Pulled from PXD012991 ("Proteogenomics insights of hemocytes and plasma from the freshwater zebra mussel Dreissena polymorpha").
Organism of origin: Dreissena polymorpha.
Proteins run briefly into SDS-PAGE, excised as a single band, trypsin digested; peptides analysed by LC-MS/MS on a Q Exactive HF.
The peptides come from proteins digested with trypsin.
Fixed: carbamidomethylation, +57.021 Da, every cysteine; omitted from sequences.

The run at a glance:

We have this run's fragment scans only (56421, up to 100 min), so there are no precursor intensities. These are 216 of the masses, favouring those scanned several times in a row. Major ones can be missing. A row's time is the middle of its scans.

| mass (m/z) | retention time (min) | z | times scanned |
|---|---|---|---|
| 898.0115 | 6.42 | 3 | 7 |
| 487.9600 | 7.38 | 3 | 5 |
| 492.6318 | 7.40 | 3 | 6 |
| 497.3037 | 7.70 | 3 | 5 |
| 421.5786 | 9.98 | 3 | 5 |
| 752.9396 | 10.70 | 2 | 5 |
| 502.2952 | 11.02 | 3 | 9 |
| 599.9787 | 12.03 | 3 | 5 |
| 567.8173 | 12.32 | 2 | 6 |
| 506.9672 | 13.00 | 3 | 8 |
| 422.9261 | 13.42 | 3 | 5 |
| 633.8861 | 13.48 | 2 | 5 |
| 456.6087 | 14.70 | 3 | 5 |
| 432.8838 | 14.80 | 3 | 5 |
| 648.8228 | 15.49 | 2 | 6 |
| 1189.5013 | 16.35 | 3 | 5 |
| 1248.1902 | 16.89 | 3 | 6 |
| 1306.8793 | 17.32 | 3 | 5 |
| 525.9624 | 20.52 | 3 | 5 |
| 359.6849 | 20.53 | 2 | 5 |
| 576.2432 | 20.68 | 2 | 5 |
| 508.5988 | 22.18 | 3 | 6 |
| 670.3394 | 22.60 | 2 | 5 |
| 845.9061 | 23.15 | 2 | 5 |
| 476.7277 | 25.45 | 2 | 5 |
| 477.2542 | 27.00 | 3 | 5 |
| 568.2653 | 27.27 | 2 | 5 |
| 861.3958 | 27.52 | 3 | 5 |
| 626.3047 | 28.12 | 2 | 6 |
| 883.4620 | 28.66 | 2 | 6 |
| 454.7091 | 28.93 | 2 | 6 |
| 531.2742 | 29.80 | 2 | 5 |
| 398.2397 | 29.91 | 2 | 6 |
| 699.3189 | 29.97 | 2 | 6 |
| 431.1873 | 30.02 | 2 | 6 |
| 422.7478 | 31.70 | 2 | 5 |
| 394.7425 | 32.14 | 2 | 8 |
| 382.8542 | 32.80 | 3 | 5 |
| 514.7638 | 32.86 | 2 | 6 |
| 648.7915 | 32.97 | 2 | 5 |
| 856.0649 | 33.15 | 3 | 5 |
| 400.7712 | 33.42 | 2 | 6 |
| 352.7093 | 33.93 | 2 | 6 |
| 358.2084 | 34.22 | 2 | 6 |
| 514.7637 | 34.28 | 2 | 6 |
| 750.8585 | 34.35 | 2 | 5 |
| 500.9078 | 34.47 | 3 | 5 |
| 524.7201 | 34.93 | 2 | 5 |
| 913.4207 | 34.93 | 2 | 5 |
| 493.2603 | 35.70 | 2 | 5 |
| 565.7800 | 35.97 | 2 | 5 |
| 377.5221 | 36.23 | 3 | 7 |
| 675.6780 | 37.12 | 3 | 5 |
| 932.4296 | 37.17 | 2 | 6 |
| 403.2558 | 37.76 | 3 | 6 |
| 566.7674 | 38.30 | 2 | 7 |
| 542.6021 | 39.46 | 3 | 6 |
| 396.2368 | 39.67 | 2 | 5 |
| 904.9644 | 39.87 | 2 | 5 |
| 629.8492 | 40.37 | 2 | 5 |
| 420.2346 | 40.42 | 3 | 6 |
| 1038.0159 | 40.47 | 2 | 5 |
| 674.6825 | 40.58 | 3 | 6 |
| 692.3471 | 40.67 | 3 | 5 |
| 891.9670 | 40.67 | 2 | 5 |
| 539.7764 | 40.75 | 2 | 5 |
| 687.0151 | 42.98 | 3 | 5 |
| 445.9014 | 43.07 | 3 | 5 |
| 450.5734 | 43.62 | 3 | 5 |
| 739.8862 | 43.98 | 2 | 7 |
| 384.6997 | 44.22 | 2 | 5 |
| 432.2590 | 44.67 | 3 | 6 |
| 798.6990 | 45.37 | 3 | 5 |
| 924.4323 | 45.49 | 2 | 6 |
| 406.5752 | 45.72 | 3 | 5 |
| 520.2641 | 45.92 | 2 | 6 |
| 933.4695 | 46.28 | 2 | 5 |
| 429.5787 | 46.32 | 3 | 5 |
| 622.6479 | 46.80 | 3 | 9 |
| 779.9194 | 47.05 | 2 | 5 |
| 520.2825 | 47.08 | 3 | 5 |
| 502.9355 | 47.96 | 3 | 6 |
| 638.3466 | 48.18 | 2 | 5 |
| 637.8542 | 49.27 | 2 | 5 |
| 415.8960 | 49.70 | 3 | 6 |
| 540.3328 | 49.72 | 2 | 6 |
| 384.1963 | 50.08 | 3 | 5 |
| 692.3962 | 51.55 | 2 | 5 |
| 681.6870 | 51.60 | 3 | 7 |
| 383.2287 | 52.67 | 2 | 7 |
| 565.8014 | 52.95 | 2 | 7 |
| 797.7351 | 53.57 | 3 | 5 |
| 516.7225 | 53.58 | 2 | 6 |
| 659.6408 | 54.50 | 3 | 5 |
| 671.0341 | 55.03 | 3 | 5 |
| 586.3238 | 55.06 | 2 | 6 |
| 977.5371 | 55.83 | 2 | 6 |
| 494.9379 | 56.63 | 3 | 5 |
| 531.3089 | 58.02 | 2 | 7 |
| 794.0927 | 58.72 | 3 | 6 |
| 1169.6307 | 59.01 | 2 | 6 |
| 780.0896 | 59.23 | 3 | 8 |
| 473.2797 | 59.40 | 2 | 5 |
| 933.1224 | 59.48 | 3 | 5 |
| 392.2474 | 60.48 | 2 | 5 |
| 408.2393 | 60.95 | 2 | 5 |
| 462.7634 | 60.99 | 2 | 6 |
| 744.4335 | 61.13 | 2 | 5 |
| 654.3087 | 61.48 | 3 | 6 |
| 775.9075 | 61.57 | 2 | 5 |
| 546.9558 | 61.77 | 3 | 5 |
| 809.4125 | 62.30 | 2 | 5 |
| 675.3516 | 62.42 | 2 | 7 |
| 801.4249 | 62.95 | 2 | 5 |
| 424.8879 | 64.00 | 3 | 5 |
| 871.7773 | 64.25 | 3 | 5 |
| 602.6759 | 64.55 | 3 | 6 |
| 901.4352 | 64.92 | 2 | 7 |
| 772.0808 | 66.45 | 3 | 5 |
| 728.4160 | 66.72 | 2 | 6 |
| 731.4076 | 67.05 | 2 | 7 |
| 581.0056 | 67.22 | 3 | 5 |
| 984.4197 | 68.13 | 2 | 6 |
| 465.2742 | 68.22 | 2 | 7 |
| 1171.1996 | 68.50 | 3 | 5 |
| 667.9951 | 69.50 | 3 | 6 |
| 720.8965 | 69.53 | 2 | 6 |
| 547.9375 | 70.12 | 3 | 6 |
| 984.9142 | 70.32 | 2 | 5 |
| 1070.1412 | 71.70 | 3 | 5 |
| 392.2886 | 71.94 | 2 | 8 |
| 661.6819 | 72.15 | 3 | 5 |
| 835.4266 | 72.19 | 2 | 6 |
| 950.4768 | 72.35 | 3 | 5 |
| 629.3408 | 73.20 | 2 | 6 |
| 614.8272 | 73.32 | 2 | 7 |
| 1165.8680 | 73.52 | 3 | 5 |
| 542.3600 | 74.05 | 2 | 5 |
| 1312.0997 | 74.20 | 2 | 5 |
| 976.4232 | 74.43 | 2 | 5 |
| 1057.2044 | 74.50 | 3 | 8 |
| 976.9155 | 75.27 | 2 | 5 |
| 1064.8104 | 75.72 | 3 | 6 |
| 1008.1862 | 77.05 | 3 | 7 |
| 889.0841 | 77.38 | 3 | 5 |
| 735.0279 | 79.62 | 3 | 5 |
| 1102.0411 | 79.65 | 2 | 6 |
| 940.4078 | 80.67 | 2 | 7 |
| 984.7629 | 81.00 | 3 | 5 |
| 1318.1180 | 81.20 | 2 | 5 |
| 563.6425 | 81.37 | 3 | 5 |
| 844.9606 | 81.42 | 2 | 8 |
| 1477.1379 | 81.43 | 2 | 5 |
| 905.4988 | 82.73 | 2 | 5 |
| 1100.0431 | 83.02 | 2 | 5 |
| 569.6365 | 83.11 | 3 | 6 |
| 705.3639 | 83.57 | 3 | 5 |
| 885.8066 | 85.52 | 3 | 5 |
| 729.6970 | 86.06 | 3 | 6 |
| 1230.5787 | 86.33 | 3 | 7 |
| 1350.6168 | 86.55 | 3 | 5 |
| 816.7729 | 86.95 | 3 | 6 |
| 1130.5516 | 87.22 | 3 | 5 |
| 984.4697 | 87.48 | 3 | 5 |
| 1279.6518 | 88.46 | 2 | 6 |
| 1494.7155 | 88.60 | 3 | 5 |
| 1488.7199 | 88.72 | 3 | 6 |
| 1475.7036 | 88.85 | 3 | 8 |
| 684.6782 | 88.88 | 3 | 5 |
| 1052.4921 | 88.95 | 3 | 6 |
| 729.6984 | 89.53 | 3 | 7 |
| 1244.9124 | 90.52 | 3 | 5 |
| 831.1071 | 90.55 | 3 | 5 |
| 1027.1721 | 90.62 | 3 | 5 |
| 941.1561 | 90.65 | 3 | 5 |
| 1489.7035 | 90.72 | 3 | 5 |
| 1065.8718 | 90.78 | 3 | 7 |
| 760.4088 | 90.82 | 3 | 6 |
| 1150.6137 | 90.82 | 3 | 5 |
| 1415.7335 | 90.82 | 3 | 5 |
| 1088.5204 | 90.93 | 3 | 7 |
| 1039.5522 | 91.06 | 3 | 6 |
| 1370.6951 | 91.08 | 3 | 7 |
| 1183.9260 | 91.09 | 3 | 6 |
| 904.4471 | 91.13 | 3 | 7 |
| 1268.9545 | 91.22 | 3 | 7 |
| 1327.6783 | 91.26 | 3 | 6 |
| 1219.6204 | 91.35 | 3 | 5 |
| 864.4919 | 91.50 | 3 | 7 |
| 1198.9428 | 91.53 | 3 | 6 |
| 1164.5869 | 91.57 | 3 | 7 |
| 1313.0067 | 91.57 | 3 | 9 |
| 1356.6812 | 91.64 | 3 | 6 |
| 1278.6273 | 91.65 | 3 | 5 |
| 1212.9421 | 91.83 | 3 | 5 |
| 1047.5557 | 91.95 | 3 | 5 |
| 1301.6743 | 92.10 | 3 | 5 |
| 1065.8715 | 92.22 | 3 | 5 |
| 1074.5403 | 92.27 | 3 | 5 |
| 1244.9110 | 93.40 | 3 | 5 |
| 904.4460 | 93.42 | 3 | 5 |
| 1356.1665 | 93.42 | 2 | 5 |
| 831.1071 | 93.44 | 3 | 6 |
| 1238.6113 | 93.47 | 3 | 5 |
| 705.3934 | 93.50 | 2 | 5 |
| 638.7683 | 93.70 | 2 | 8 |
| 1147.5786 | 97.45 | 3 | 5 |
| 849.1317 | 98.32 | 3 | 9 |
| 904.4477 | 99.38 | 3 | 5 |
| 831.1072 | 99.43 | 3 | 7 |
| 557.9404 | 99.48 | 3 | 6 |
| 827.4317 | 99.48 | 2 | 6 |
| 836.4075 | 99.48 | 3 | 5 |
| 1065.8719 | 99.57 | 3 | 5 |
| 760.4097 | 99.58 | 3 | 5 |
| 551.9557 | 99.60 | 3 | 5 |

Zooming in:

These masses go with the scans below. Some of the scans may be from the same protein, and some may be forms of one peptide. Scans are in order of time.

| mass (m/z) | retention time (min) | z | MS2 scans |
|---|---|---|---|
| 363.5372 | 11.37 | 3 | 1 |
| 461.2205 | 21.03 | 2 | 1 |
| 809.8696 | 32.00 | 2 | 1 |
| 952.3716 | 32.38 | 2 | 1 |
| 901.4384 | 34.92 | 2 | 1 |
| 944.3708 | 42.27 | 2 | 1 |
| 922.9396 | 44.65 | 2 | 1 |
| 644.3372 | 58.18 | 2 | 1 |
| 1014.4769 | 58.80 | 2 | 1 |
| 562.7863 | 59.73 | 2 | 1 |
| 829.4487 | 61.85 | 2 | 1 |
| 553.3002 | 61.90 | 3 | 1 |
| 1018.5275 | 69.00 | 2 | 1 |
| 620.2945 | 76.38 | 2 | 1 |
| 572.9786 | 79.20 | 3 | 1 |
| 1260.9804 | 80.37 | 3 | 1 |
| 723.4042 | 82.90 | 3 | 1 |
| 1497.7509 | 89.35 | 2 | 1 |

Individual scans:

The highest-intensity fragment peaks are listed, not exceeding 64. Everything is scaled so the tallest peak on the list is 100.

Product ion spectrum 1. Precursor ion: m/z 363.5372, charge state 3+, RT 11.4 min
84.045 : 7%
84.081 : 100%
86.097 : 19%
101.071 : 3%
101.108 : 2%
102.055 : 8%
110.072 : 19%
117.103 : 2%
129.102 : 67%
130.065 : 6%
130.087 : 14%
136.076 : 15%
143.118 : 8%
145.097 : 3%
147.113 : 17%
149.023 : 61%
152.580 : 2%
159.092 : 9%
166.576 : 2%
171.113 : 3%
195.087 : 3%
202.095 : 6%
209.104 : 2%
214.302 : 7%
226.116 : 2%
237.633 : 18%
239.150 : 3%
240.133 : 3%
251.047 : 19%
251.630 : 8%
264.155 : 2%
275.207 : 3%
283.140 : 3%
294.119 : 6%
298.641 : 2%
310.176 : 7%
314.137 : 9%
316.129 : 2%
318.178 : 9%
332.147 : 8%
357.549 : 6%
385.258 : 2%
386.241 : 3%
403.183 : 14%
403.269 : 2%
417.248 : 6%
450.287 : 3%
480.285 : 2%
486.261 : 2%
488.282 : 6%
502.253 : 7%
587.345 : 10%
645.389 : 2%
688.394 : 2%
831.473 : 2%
Fragment ions: y1 (147.113), y3 (318.178), y4 (417.248), y5 (488.282), y6 (587.345), b2 (195.087), b3 (332.147), b3^2 (166.576), b4 (403.183), b4^2 (202.095), b5 (502.253), b5^2 (251.630), y1-H2O (129.102), y1-NH3 (130.087), b3-H2O (314.137), immonium K-NH3 (84.081), immonium K (101.108), immonium H (110.072)
Candidates:
1. HGHAVVAVGNK	0.99
Source protein: Rab9 effector protein with kelch motifs (DPMN_146777, A0A9D4F6J6)

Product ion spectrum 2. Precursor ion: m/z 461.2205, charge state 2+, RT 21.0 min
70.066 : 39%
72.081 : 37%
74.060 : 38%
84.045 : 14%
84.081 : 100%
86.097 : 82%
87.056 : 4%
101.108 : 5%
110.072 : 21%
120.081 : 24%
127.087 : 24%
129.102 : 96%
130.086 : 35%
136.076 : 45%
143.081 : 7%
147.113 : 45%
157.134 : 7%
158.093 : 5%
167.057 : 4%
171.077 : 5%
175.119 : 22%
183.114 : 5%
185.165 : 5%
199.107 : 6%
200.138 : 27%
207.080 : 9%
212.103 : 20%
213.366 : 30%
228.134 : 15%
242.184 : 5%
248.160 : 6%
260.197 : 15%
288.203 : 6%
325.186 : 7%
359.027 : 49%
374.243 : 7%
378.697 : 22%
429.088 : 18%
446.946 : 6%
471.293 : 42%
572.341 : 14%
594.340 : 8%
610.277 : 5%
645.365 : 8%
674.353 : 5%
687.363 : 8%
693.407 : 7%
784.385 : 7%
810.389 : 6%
Fragment ions: y1 (147.113), y2 (260.197), y3 (374.243), y4 (471.293), y5 (572.341), y6 (687.363), y1-H2O (129.102), y1-NH3 (130.086), y2-H2O (242.184), y7-H2O^2 (378.697), b2-CH4SO (171.077), a2 (207.080), internal PNL (325.186), immonium P (70.066), immonium T (74.060), immonium K-NH3 (84.081), immonium L/I (86.097), immonium N (87.056), immonium K (101.108)
Candidates:
1. M[Oxidation]SDTPNLK	0.95
Source protein: long-chain-fatty-acid--CoA ligase (DPMN_041282, A0A9D4CYI0)

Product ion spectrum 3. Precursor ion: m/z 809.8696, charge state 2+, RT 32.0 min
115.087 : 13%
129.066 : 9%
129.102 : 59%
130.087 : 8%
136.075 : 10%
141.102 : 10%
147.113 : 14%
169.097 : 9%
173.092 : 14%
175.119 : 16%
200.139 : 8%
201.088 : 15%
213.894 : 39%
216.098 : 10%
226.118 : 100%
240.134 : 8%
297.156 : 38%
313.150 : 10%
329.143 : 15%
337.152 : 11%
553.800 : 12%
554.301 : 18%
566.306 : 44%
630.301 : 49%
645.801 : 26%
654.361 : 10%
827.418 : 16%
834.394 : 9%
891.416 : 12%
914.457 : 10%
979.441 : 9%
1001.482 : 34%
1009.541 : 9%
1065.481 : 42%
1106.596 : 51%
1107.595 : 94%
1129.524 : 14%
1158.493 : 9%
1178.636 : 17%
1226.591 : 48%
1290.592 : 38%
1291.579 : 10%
Fragment ions: y1 (175.119), y6 (630.301), y8 (834.394), y9 (891.416), y11 (1065.481), y13 (1290.592), y13^2 (645.801), b2 (201.088), b3 (329.143), y6-CH4SO (566.306), y9-CH4SO (827.418), y11-CH4SO (1001.482), y13-CH4SO (1226.591), a2 (173.092), internal PQS (313.150)
Candidates:
1. AEQPQSSGGFPGGM[Oxidation]PR	0.90
Source protein: STI1 domain-containing protein (DPMN_115484, A0A9D4QSI4)

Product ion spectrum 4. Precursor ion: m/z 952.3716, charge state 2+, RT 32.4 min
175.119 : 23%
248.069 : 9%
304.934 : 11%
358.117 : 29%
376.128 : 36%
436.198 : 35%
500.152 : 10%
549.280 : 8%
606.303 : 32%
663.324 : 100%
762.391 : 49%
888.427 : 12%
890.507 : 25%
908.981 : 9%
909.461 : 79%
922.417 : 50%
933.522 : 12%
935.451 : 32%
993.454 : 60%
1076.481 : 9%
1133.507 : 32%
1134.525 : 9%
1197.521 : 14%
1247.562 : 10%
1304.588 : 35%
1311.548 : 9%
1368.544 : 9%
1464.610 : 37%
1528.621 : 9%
Fragment ions: y1 (175.119), y3 (436.198), y4 (549.280), y5 (606.303), y6 (663.324), y7 (762.391), y8 (922.417), y9 (993.454), y11 (1197.521), y12 (1311.548), y14 (1528.621), b2 (248.069), b3 (376.128), y12-CH4SO (1247.562), y13-CH4SO (1304.588), y14-CH4SO (1464.610), b3-H2O (358.117)
Candidates:
1. CSQCGNGM[Oxidation]ACVGGLCTR	0.99
Source protein: SCP domain-containing protein (DPMN_187403, A0A9D4DN97)

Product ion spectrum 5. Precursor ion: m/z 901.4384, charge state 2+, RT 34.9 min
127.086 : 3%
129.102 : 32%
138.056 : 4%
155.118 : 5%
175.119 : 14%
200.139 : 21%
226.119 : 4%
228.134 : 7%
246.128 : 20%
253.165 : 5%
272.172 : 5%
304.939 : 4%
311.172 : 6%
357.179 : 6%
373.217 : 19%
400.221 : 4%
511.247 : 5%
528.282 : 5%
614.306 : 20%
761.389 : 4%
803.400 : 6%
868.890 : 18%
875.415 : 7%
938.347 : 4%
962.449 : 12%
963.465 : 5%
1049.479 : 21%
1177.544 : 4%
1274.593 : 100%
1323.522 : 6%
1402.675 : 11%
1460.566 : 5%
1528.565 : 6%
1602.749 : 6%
Fragment ions: y1 (175.119), y2 (272.172), y6 (614.306), y7 (761.389), y9 (875.415), y10 (962.449), y11 (1049.479), y12 (1177.544), y13 (1274.593), y14 (1402.675), y16 (1602.749), b2 (200.139), b4 (400.221), b5 (528.282), b3-H2O (253.165), b5-NH3 (511.247), internal QP (226.119)
Candidates:
1. AKAEQPQSSGGFPGGMPR	0.99
Source protein: STI1 domain-containing protein (DPMN_115484, A0A9D4QSI4)

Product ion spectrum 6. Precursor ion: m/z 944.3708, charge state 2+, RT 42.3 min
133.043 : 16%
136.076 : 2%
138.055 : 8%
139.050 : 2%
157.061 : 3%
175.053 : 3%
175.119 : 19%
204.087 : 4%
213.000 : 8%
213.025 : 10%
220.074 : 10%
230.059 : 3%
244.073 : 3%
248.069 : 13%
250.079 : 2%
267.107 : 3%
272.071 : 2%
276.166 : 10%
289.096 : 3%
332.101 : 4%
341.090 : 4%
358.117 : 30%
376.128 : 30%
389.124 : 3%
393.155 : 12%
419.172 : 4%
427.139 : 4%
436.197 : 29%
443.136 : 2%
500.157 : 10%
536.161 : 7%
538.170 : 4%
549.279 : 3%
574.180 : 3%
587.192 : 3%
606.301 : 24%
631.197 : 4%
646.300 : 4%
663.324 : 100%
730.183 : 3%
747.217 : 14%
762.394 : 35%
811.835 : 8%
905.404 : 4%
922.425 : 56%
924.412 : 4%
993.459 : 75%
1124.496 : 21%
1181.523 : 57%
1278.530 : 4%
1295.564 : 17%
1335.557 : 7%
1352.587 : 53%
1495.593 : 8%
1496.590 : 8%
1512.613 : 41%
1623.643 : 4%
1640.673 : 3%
Compared with scan 4, this peptide measures about 16.00 Da lighter. Shared peaks include that scan's y1, y3, y4, y5, y6, y7, y8 and y9. Moved by the same mass: scan 4's y11 to 1181.523, y12 to 1295.564, y14 to 1512.613.
Fragment ions: y1 (175.119), y2 (276.166), y3 (436.197), y4 (549.279), y5 (606.301), y6 (663.324), y7 (762.394), y8 (922.425), y9 (993.459), y10 (1124.496), y11 (1181.523), y12 (1295.564), y13 (1352.587), y14 (1512.613), y15 (1640.673), b2 (248.069), b3 (376.128), b4 (536.161), y3-NH3 (419.172), y6-NH3 (646.300), y8-NH3 (905.404), y12-NH3 (1278.530), y13-NH3 (1335.557), y14-NH3 (1495.593), y15-NH3 (1623.643), y15-H2O^2 (811.835), b2-H2O (230.059), b3-H2O (358.117), b7-NH3 (747.217), a1 (133.043), a2 (220.074), internal QC (289.096), internal CGN (332.101), internal CGNG (389.124), y14-NH3 iso1 (1496.590)
Candidates:
1. CSQCGNGMACVGGLCTR	0.99
Source protein: SCP domain-containing protein (DPMN_187403, A0A9D4DN97)

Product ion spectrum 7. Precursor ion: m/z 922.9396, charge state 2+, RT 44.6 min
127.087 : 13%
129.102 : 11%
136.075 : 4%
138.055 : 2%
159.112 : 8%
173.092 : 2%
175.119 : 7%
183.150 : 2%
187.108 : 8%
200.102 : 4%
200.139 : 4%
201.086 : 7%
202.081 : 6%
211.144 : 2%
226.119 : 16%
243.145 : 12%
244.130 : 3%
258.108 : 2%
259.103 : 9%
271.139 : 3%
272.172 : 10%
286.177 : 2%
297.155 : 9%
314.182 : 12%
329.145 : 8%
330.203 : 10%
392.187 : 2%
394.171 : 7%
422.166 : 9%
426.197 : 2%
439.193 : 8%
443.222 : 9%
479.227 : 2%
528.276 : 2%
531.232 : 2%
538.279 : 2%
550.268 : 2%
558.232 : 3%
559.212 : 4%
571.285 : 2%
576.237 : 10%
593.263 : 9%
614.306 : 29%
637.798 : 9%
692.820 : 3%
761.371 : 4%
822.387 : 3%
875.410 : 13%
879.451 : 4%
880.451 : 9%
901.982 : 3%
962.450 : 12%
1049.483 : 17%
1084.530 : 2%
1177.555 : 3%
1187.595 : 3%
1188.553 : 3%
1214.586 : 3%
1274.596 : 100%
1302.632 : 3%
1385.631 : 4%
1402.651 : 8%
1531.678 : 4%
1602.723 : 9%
Against scan 5, the neutral mass is about 43.00 Da heavier. The peaks in common include scan 5's y7, y9, y10, y11, y12, y13, y14 and y16. Moved by the same mass: that scan's b2 to 243.145, b4 to 443.222, b5 to 571.285.
Fragment ions: y1 (175.119), y2 (272.172), y6 (614.306), y7 (761.371), y9 (875.410), y10 (962.450), y11 (1049.483), y12 (1177.555), y13 (1274.596), y13^2 (637.798), y14 (1402.651), y15 (1531.678), y16 (1602.723), b2 (243.145), b3 (314.182), b4 (443.222), b5 (571.285), b14 (1385.631), y14-H2O^2 (692.820), b2-NH3 (226.119), b3-NH3 (297.155), b4-NH3 (426.197), internal AE-CO (173.092), internal AE (201.086), internal SGG (202.081), internal EQ (258.108), internal AEQ (329.145)
Candidates:
1. AK[Carbamyl]AEQPQSSGGFPGGMPR	0.85
Source protein: STI1 domain-containing protein (DPMN_115484, A0A9D4QSI4)

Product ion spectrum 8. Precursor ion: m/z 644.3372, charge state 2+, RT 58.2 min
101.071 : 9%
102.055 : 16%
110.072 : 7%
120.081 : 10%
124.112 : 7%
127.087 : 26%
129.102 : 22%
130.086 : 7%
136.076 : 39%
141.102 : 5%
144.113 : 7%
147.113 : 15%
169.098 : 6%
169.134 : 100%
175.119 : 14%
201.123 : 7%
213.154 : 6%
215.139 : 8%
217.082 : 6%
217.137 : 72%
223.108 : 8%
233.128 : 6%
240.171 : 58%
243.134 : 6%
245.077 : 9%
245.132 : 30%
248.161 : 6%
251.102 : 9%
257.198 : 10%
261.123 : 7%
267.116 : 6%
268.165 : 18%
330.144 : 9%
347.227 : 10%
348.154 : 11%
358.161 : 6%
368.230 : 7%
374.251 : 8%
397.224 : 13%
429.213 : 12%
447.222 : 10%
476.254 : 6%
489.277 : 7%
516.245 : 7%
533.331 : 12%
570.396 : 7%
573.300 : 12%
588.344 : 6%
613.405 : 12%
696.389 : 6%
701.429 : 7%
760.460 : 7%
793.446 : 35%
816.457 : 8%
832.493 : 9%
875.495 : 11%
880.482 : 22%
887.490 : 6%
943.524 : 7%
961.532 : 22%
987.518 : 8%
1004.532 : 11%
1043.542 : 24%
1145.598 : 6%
Fragment ions: y1 (147.113), y2 (248.161), y3 (347.227), y5 (533.331), y6 (696.389), y7 (793.446), y7^2 (397.224), y8 (880.482), y9 (1043.542), b2 (245.132), y1-H2O (129.102), y1-NH3 (130.086), a2 (217.137), internal YSP-H2O (330.144), internal YSP (348.154), internal PYSV (447.222), immonium Y (136.076)
Candidates:
1. LMYSPYSVVTK	0.99
Source protein: Uncharacterized protein (DPMN_076841, A0A9D3YMB4)

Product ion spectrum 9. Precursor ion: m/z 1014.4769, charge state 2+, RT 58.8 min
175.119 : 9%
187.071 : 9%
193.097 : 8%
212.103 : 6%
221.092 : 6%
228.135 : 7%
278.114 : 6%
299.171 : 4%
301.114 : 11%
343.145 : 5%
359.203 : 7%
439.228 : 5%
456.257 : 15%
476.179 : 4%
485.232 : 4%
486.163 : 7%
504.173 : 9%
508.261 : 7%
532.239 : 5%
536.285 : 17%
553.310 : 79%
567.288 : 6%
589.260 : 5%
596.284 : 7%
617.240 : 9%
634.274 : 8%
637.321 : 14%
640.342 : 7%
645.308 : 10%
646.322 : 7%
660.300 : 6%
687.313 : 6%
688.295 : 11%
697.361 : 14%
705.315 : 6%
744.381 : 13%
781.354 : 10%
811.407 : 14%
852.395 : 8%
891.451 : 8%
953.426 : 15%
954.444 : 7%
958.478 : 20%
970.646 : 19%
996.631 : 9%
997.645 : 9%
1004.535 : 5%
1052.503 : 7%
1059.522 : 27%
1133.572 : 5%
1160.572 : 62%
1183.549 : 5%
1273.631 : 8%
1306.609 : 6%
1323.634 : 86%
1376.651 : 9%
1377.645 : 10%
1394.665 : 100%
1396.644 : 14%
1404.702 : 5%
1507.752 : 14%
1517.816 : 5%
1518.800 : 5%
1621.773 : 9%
Fragment ions: y1 (175.119), y3 (359.203), y4 (456.257), y5 (553.310), y6 (640.342), y7 (697.361), y8 (811.407), y9 (958.478), y10 (1059.522), y11 (1160.572), y12 (1323.634), y13 (1394.665), y14 (1507.752), b2 (221.092), b3 (278.114), b7 (705.315), y4-NH3 (439.228), y5-NH3 (536.285), y12-NH3 (1306.609), y13-H2O (1376.651), y13-NH3 (1377.645), b5-NH3 (504.173), b7-H2O (687.313), b7-NH3 (688.295), a2 (193.097), internal GE (187.071), internal NL (228.135), internal NLA (299.171), internal GEN (301.114)
Candidates:
1. GYGENLAYTTFNGSPPPSR	0.99
Source protein: SCP domain-containing protein (DPMN_187403, A0A9D4DN97)

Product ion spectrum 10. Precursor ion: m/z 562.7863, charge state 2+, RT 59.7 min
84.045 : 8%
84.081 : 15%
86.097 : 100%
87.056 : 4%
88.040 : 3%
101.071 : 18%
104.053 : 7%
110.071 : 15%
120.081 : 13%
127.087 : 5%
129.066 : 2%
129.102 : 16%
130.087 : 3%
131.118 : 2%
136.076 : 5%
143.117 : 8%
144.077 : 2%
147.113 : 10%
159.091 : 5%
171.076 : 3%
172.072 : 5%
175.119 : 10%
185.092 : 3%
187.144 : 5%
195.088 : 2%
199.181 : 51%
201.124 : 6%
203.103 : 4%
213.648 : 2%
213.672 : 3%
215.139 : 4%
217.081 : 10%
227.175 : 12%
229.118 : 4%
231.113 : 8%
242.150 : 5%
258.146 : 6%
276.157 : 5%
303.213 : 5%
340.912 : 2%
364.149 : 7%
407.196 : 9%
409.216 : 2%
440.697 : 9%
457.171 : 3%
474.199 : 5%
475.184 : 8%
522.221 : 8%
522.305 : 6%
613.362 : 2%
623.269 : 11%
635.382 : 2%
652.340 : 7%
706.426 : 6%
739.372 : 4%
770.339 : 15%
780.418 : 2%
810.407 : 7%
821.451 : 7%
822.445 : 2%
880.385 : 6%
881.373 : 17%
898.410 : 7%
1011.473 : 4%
Fragment ions: y1 (147.113), y2 (276.157), y3 (407.196), y4 (522.221), y5 (623.269), y6 (770.339), y8 (1011.473), b2 (227.175), y1-H2O (129.102), y1-NH3 (130.087), y2-H2O (258.146), y7-H2O (880.385), y7-NH3 (881.373), y7-H2O^2 (440.697), a2 (199.181), internal TD (217.081), internal LQ (242.150), internal FTD (364.149), immonium E-H2O (84.045), immonium K-NH3 (84.081), immonium L/I (86.097), immonium D (88.040), immonium Q (101.071), immonium M (104.053), immonium F (120.081)
Candidates:
1. LLQFTDMEK	0.99
Source protein: long-chain-fatty-acid--CoA ligase (DPMN_041282, A0A9D4CYI0)

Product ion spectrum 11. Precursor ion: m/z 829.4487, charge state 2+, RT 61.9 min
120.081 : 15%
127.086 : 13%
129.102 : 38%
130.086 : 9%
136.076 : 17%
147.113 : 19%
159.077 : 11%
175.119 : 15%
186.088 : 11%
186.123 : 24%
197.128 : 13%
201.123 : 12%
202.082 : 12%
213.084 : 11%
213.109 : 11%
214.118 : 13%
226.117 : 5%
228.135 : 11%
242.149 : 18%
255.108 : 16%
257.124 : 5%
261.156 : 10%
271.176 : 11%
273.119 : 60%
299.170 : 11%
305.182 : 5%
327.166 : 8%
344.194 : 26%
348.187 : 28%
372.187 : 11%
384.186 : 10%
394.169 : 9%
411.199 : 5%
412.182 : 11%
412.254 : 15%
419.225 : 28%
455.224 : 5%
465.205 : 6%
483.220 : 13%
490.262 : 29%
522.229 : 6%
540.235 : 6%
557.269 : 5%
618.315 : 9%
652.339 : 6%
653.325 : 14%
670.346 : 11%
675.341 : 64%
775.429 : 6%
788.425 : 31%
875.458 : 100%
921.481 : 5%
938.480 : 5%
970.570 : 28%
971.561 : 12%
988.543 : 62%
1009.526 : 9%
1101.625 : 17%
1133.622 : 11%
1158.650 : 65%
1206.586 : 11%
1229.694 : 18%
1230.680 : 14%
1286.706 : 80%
Fragment ions: y1 (147.113), y2 (261.156), y3 (348.187), y4 (419.225), y5 (490.262), y6 (618.315), y7 (675.341), y8 (788.425), y9 (875.458), y10 (988.543), y11 (1101.625), y12 (1158.650), y13 (1229.694), y14 (1286.706), b2 (159.077), b3 (273.119), b4 (372.187), b7 (557.269), b8 (670.346), y1-H2O (129.102), y1-NH3 (130.086), b3-H2O (255.108), b5-H2O (411.199), b5-NH3 (412.182), b6-NH3 (483.220), b7-NH3 (540.235), b8-H2O (652.339), b8-NH3 (653.325), a4 (344.194), internal GQ (186.088), internal NV-CO (186.123), internal IS (201.123), internal SN (202.082), internal NV (214.118), internal VGA (228.135), internal AGL (242.149), internal GQA (257.124), internal LGQ (299.170)
Candidates:
1. ASNVGAGLISLGQAASNK	0.99
Source protein: long-chain-fatty-acid--CoA ligase (DPMN_041282, A0A9D4CYI0)

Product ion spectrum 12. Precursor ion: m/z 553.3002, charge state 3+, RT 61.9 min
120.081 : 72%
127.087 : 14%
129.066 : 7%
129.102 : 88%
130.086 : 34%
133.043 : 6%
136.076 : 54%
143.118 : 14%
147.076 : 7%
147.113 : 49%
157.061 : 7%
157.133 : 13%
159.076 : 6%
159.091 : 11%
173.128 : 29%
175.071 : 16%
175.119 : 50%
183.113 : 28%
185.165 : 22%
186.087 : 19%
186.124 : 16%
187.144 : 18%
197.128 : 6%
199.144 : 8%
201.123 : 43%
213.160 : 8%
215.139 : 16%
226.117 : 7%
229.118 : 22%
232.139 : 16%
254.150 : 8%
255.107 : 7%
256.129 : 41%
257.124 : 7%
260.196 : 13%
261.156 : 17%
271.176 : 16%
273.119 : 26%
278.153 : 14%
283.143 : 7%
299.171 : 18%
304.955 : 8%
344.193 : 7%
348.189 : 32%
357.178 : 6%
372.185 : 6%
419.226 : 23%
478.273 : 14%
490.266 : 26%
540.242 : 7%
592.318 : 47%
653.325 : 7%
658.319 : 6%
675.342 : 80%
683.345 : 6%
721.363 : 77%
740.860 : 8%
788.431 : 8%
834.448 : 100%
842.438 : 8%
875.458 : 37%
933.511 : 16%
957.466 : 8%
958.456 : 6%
Same neutral mass as scan 11, in a different charge state and at about the same time. The peaks in common include scan 11's y1, y2, y3, y4, y5, y7, y8 and y9.
Fragment ions: y1 (147.113), y2 (261.156), y3 (348.189), y4 (419.226), y5 (490.266), y7 (675.342), y8 (788.431), y9 (875.458), b2 (159.076), b3 (273.119), b4 (372.185), y1-H2O (129.102), y1-NH3 (130.086), y7-NH3 (658.319), b3-H2O (255.107), b7-NH3 (540.242), b8-NH3 (653.325), a4 (344.193), internal GAG (186.087), internal GQA (257.124), internal LGQ (299.171)
Candidates:
1. ASNVGAGLISLGQAASNK	0.99
Source protein: long-chain-fatty-acid--CoA ligase (DPMN_041282, A0A9D4CYI0)

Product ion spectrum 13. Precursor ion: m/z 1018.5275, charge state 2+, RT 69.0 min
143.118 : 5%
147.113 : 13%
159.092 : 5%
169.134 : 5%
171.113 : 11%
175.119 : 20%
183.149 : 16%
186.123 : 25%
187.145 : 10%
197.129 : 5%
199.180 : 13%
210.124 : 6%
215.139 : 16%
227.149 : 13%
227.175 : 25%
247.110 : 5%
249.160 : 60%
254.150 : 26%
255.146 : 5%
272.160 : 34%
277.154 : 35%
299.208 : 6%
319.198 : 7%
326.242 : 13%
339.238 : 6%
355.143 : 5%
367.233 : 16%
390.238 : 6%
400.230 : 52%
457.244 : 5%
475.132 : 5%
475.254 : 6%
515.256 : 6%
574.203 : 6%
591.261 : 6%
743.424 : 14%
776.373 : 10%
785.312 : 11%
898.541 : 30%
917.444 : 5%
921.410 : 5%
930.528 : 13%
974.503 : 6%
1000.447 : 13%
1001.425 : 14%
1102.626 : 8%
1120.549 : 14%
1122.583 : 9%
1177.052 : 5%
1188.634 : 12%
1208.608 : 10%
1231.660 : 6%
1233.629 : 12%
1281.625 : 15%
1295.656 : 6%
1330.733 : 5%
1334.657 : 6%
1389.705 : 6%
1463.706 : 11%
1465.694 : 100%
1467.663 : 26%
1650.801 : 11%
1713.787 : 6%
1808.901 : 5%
Fragment ions: y1 (147.113), y3 (319.198), y10 (1120.549), y11 (1233.629), y13 (1463.706), y16 (1808.901), b2 (227.175), b3 (326.242), a2 (199.180)
Candidates:
1. ILVVM[Oxidation]ETLNEESQTLATK picked at isotope +1	0.80
Source protein: long-chain-fatty-acid--CoA ligase (DPMN_041282, A0A9D4CYI0), if the peptide is right

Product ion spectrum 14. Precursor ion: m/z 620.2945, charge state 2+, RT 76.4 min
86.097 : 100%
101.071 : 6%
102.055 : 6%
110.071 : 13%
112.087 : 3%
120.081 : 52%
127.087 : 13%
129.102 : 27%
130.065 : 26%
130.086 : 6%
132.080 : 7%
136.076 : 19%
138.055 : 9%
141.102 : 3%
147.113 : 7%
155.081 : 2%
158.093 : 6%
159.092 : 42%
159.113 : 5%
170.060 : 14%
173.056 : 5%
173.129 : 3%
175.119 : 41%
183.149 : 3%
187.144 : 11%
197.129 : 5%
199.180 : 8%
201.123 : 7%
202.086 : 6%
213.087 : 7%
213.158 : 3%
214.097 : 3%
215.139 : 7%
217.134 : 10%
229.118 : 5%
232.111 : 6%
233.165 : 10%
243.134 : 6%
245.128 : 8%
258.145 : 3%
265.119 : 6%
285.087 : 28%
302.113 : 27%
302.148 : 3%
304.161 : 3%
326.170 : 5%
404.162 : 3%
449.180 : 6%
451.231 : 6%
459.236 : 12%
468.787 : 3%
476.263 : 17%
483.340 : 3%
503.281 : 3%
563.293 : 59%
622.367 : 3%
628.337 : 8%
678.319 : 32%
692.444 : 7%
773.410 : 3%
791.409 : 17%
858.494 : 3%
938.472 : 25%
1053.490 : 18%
Fragment ions: y1 (175.119), y4 (476.263), y5 (563.293), y6 (678.319), y7 (791.409), y8 (938.472), y9 (1053.490), b2 (302.113), b3 (449.180), y1-NH3 (158.093), y4-NH3 (459.236), internal PG-CO (127.087), internal PG (155.081), internal ID-CO (201.123), internal ID (229.118), internal PGF (302.148), immonium L/I (86.097), immonium R-NH3 (112.087), immonium F (120.081), immonium W (159.092)
Candidates:
1. WDFIDSPGFR	0.99
Source protein: Rab9 effector protein with kelch motifs (DPMN_146777, A0A9D4F6J6)

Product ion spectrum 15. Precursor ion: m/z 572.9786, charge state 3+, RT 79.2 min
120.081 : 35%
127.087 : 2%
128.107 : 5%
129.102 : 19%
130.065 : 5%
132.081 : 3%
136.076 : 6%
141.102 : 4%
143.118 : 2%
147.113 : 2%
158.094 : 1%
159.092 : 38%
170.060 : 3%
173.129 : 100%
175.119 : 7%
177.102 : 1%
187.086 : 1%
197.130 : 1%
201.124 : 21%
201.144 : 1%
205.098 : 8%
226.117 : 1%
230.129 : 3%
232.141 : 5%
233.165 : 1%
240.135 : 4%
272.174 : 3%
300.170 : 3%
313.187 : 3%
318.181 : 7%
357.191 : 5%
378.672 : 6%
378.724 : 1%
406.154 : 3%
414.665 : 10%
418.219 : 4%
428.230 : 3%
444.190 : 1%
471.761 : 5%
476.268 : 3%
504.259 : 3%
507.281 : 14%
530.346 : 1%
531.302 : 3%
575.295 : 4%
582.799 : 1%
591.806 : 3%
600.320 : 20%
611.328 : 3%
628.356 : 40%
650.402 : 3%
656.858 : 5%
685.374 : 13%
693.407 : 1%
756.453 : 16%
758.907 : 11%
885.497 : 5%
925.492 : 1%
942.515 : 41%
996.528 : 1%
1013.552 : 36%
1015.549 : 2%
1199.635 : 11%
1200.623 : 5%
Fragment ions: y1 (175.119), y2 (232.141), y3 (418.219), y4 (531.302), y5 (628.356), y6 (756.453), y7 (885.497), y8 (942.515), y8^2 (471.761), y9 (1013.552), y9^2 (507.281), y10 (1199.635), y10^2 (600.320), y11^2 (656.858), y12^2 (685.374), y13^2 (758.907), b2 (201.124), y1-NH3 (158.094), y5-NH3 (611.328), y8-NH3 (925.492), y9-NH3 (996.528), y10-NH3^2 (591.806), a2 (173.129), internal FG-CO (177.102), internal FG (205.098), internal LW-CO (272.174), internal LW (300.170), internal LFG (318.181), internal GLW (357.191), internal GLWA (428.230), internal WAGE (444.190), internal FGLW (504.259), immonium F (120.081), immonium W (159.092)
Candidates:
1. SLFGLWAGEKPLWGR	0.99
Source protein: SCP domain-containing protein (DPMN_187403, A0A9D4DN97)

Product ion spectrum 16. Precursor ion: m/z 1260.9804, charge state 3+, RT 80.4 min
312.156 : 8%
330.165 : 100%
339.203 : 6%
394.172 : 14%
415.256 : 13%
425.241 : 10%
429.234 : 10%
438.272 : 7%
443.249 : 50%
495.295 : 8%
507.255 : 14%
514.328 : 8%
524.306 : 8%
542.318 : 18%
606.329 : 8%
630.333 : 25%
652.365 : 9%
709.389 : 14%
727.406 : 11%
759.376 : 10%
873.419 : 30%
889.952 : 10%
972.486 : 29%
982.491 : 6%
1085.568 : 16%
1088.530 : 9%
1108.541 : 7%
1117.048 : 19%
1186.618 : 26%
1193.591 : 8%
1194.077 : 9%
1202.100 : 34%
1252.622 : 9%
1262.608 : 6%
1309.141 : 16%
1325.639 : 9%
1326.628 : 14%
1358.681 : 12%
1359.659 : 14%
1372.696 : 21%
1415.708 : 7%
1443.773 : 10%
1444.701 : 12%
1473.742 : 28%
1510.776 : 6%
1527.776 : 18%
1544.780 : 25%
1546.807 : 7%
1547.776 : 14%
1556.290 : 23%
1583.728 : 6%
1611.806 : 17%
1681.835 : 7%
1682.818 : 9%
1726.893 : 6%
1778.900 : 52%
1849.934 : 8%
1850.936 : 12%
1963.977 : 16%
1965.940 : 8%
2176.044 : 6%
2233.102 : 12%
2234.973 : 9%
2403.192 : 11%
Fragment ions: y6 (630.333), y7 (759.376), y8 (873.419), y9 (972.486), y10 (1085.568), y11 (1186.618), y12 (1372.696), y13 (1473.742), y14 (1544.780), y15 (1681.835), y16 (1778.900), y16^2 (889.952), y17 (1849.934), y18 (1963.977), y18^2 (982.491), y20 (2176.044), y20^2 (1088.530), y21 (2233.102), y21^2 (1117.048), y23 (2403.192), y23^2 (1202.100), y25^2 (1309.141), y26^2 (1358.681), y30^2 (1527.776), y31^2 (1556.290), b3 (330.165), b4 (443.249), b5 (542.318), b7 (727.406), y21-NH3^2 (1108.541), y23-NH3^2 (1193.591), y31-NH3^2 (1547.776), y32-NH3^2 (1611.806), b3-H2O (312.156), b4-H2O (425.241), b5-H2O (524.306), b6-H2O (652.365), b7-H2O (709.389), a4 (415.256), a5 (514.328), internal PAGL (339.203), internal PAGLV (438.272), y17 iso1 (1850.936)
Candidates:
1. SLEIVQGPAGLVVDGLGPDNAPHATWTIVNEGGNQVR	0.99
Source protein: Uncharacterized protein (DPMN_076841, A0A9D3YMB4)

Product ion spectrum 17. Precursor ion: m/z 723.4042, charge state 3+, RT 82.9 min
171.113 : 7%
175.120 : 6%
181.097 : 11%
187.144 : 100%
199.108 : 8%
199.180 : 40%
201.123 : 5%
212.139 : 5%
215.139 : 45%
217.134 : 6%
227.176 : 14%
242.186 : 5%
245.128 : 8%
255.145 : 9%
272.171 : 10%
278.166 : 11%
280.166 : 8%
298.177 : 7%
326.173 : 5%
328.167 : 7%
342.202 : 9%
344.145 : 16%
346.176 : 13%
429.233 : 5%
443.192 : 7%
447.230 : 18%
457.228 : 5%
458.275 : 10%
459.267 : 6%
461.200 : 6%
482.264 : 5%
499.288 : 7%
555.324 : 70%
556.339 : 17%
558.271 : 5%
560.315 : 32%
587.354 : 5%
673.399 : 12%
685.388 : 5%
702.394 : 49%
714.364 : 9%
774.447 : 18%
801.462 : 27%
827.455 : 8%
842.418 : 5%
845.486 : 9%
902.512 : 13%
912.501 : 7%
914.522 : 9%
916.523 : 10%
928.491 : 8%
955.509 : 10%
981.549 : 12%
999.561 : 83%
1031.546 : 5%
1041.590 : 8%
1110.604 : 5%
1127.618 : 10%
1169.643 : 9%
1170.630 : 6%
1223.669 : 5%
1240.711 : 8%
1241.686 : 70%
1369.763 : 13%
Fragment ions: y1 (175.120), y2 (272.171), y4 (458.275), y5 (555.324), y5^2 (278.166), y6 (702.394), y7 (801.462), y8 (902.512), y9 (999.561), y10 (1127.618), y11 (1240.711), y12 (1369.763), y12^2 (685.388), b2 (215.139), b5 (558.271), b8 (928.491), b9 (1041.590), b10 (1169.643), y2-NH3 (255.145), y9-H2O (981.549), y10-NH3 (1110.604), y11-NH3 (1223.669), a2 (187.144), internal PT-CO (171.113), internal PT-H2O (181.097), internal PT (199.108), internal TV (201.123), internal FP-CO (217.134), internal IK (242.186), internal FP (245.128), internal PTV-H2O (280.166), internal PTV (298.177), internal LDD (344.145), internal LLDD (457.228), internal KELQ (499.288)
Candidates:
1. TLLDDIKELQPTVFPSVPR	0.99
Source protein: long-chain-fatty-acid--CoA ligase (DPMN_041282, A0A9D4CYI0)
Likely interfering peptide: IIDPFTLKPLDAATILSNAR, 3+, precursor 723.75. Ions: b2 (227.176), b3 (342.202), y4 (447.230), y5 (560.315), y6 (673.399), y7 (774.447), y8 (845.486), y9 (916.523), y10 (1031.546), y12 (1241.686)

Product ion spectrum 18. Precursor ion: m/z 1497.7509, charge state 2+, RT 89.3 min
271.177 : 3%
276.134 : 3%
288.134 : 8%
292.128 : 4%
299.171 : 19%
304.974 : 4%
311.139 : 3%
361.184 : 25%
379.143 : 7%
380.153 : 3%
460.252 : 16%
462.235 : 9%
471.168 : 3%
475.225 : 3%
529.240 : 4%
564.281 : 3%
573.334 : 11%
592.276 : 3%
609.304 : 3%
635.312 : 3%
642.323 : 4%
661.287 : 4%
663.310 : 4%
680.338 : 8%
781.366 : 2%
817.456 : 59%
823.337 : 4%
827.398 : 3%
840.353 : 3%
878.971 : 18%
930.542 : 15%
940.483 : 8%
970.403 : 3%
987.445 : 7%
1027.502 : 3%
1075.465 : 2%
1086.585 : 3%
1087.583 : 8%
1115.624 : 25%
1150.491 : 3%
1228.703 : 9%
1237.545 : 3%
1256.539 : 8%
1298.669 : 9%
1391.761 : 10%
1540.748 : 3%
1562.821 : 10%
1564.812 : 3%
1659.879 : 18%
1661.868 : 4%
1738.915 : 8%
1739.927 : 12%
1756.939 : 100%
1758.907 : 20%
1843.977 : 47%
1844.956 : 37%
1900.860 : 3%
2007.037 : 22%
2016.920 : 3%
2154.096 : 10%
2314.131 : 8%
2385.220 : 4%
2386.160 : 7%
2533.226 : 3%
Fragment ions: y3 (361.184), y4 (460.252), y5 (573.334), y7 (817.456), y8 (930.542), y10 (1115.624), y11 (1228.703), y12 (1391.761), y14 (1562.821), y15 (1659.879), y16 (1756.939), y16^2 (878.971), y17 (1843.977), y18 (2007.037), y19 (2154.096), y20 (2314.131), b3 (299.171), b4 (462.235), b5 (609.304), b6 (680.338), b8 (987.445), b9 (1150.491), b10 (1237.545), y16-H2O (1738.915), y16-NH3 (1739.927), b5-NH3 (592.276), b6-NH3 (663.310), b7-NH3 (823.337), b8-NH3 (970.403), a3 (271.177), internal YF (311.139), internal FAC (379.143), internal CFY (471.168), internal PPGNY (529.240), internal PPGNYI (642.323)
Candidates:
1. NALYFACFYSPPGNYIGQLPFIVGER picked at isotope +1	0.90
Source protein: SCP domain-containing protein (DPMN_187403, A0A9D4DN97)

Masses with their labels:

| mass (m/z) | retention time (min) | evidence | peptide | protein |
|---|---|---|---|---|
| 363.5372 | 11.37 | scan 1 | HGHAVVAVGNK | Rab9 effector protein with kelch motifs (A0A9D4F6J6) |
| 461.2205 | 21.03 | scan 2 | M[Oxidation]SDTPNLK | long-chain-fatty-acid--CoA ligase (A0A9D4CYI0) |
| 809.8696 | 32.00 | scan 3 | AEQPQSSGGFPGGM[Oxidation]PR | STI1 domain-containing protein (A0A9D4QSI4) |
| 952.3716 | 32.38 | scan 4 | CSQCGNGM[Oxidation]ACVGGLCTR | SCP domain-containing protein (A0A9D4DN97) |
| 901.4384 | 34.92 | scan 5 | AKAEQPQSSGGFPGGMPR | STI1 domain-containing protein (A0A9D4QSI4) |
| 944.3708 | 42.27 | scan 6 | CSQCGNGMACVGGLCTR | SCP domain-containing protein (A0A9D4DN97) |
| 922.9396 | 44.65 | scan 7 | AK[Carbamyl]AEQPQSSGGFPGGMPR | STI1 domain-containing protein (A0A9D4QSI4) |
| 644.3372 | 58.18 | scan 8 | LMYSPYSVVTK | Uncharacterized protein (A0A9D3YMB4) |
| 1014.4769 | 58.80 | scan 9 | GYGENLAYTTFNGSPPPSR | SCP domain-containing protein (A0A9D4DN97) |
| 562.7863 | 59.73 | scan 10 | LLQFTDMEK | long-chain-fatty-acid--CoA ligase (A0A9D4CYI0) |
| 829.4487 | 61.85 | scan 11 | ASNVGAGLISLGQAASNK | long-chain-fatty-acid--CoA ligase (A0A9D4CYI0) |
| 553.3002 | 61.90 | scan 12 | ASNVGAGLISLGQAASNK | long-chain-fatty-acid--CoA ligase (A0A9D4CYI0) |
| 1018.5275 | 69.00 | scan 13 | ILVVM[Oxidation]ETLNEESQTLATK picked at isotope +1 (uncertain) | long-chain-fatty-acid--CoA ligase (A0A9D4CYI0), if the peptide is right |
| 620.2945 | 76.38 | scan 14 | WDFIDSPGFR | Rab9 effector protein with kelch motifs (A0A9D4F6J6) |
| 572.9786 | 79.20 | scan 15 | SLFGLWAGEKPLWGR | SCP domain-containing protein (A0A9D4DN97) |
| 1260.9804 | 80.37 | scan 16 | SLEIVQGPAGLVVDGLGPDNAPHATWTIVNEGGNQVR | Uncharacterized protein (A0A9D3YMB4) |
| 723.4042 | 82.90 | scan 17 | TLLDDIKELQPTVFPSVPR | long-chain-fatty-acid--CoA ligase (A0A9D4CYI0) |
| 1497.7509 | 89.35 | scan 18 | NALYFACFYSPPGNYIGQLPFIVGER picked at isotope +1 | SCP domain-containing protein (A0A9D4DN97) |

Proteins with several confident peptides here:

- Scans 1 and 14: 2 peptides of Rab9 effector protein with kelch motifs (DPMN_146777, A0A9D4F6J6). These scans cover residues 75-84 and 194-204 of its 429 residues.
- Scans 2, 10, 11, 12 and 17: 4 peptides of long-chain-fatty-acid--CoA ligase (DPMN_041282, A0A9D4CYI0). These scans cover residues 122-139, 205-212, 235-243 and 341-359 of its 394 residues. Scan 13 may belong here too.
- Scans 3, 5 and 7: 2 peptides of STI1 domain-containing protein (DPMN_115484, A0A9D4QSI4). These scans cover residues 116-133 of its 246 residues.
- Scans 4, 6, 9, 15 and 18: 4 peptides of SCP domain-containing protein (DPMN_187403, A0A9D4DN97). These scans cover residues 78-96, 101-115 and 153-195 of its 200 residues.
- Scans 8 and 16: 2 peptides of Uncharacterized protein (DPMN_076841, A0A9D3YMB4). These scans cover residues 101-137 and 216-226 of its 226 residues.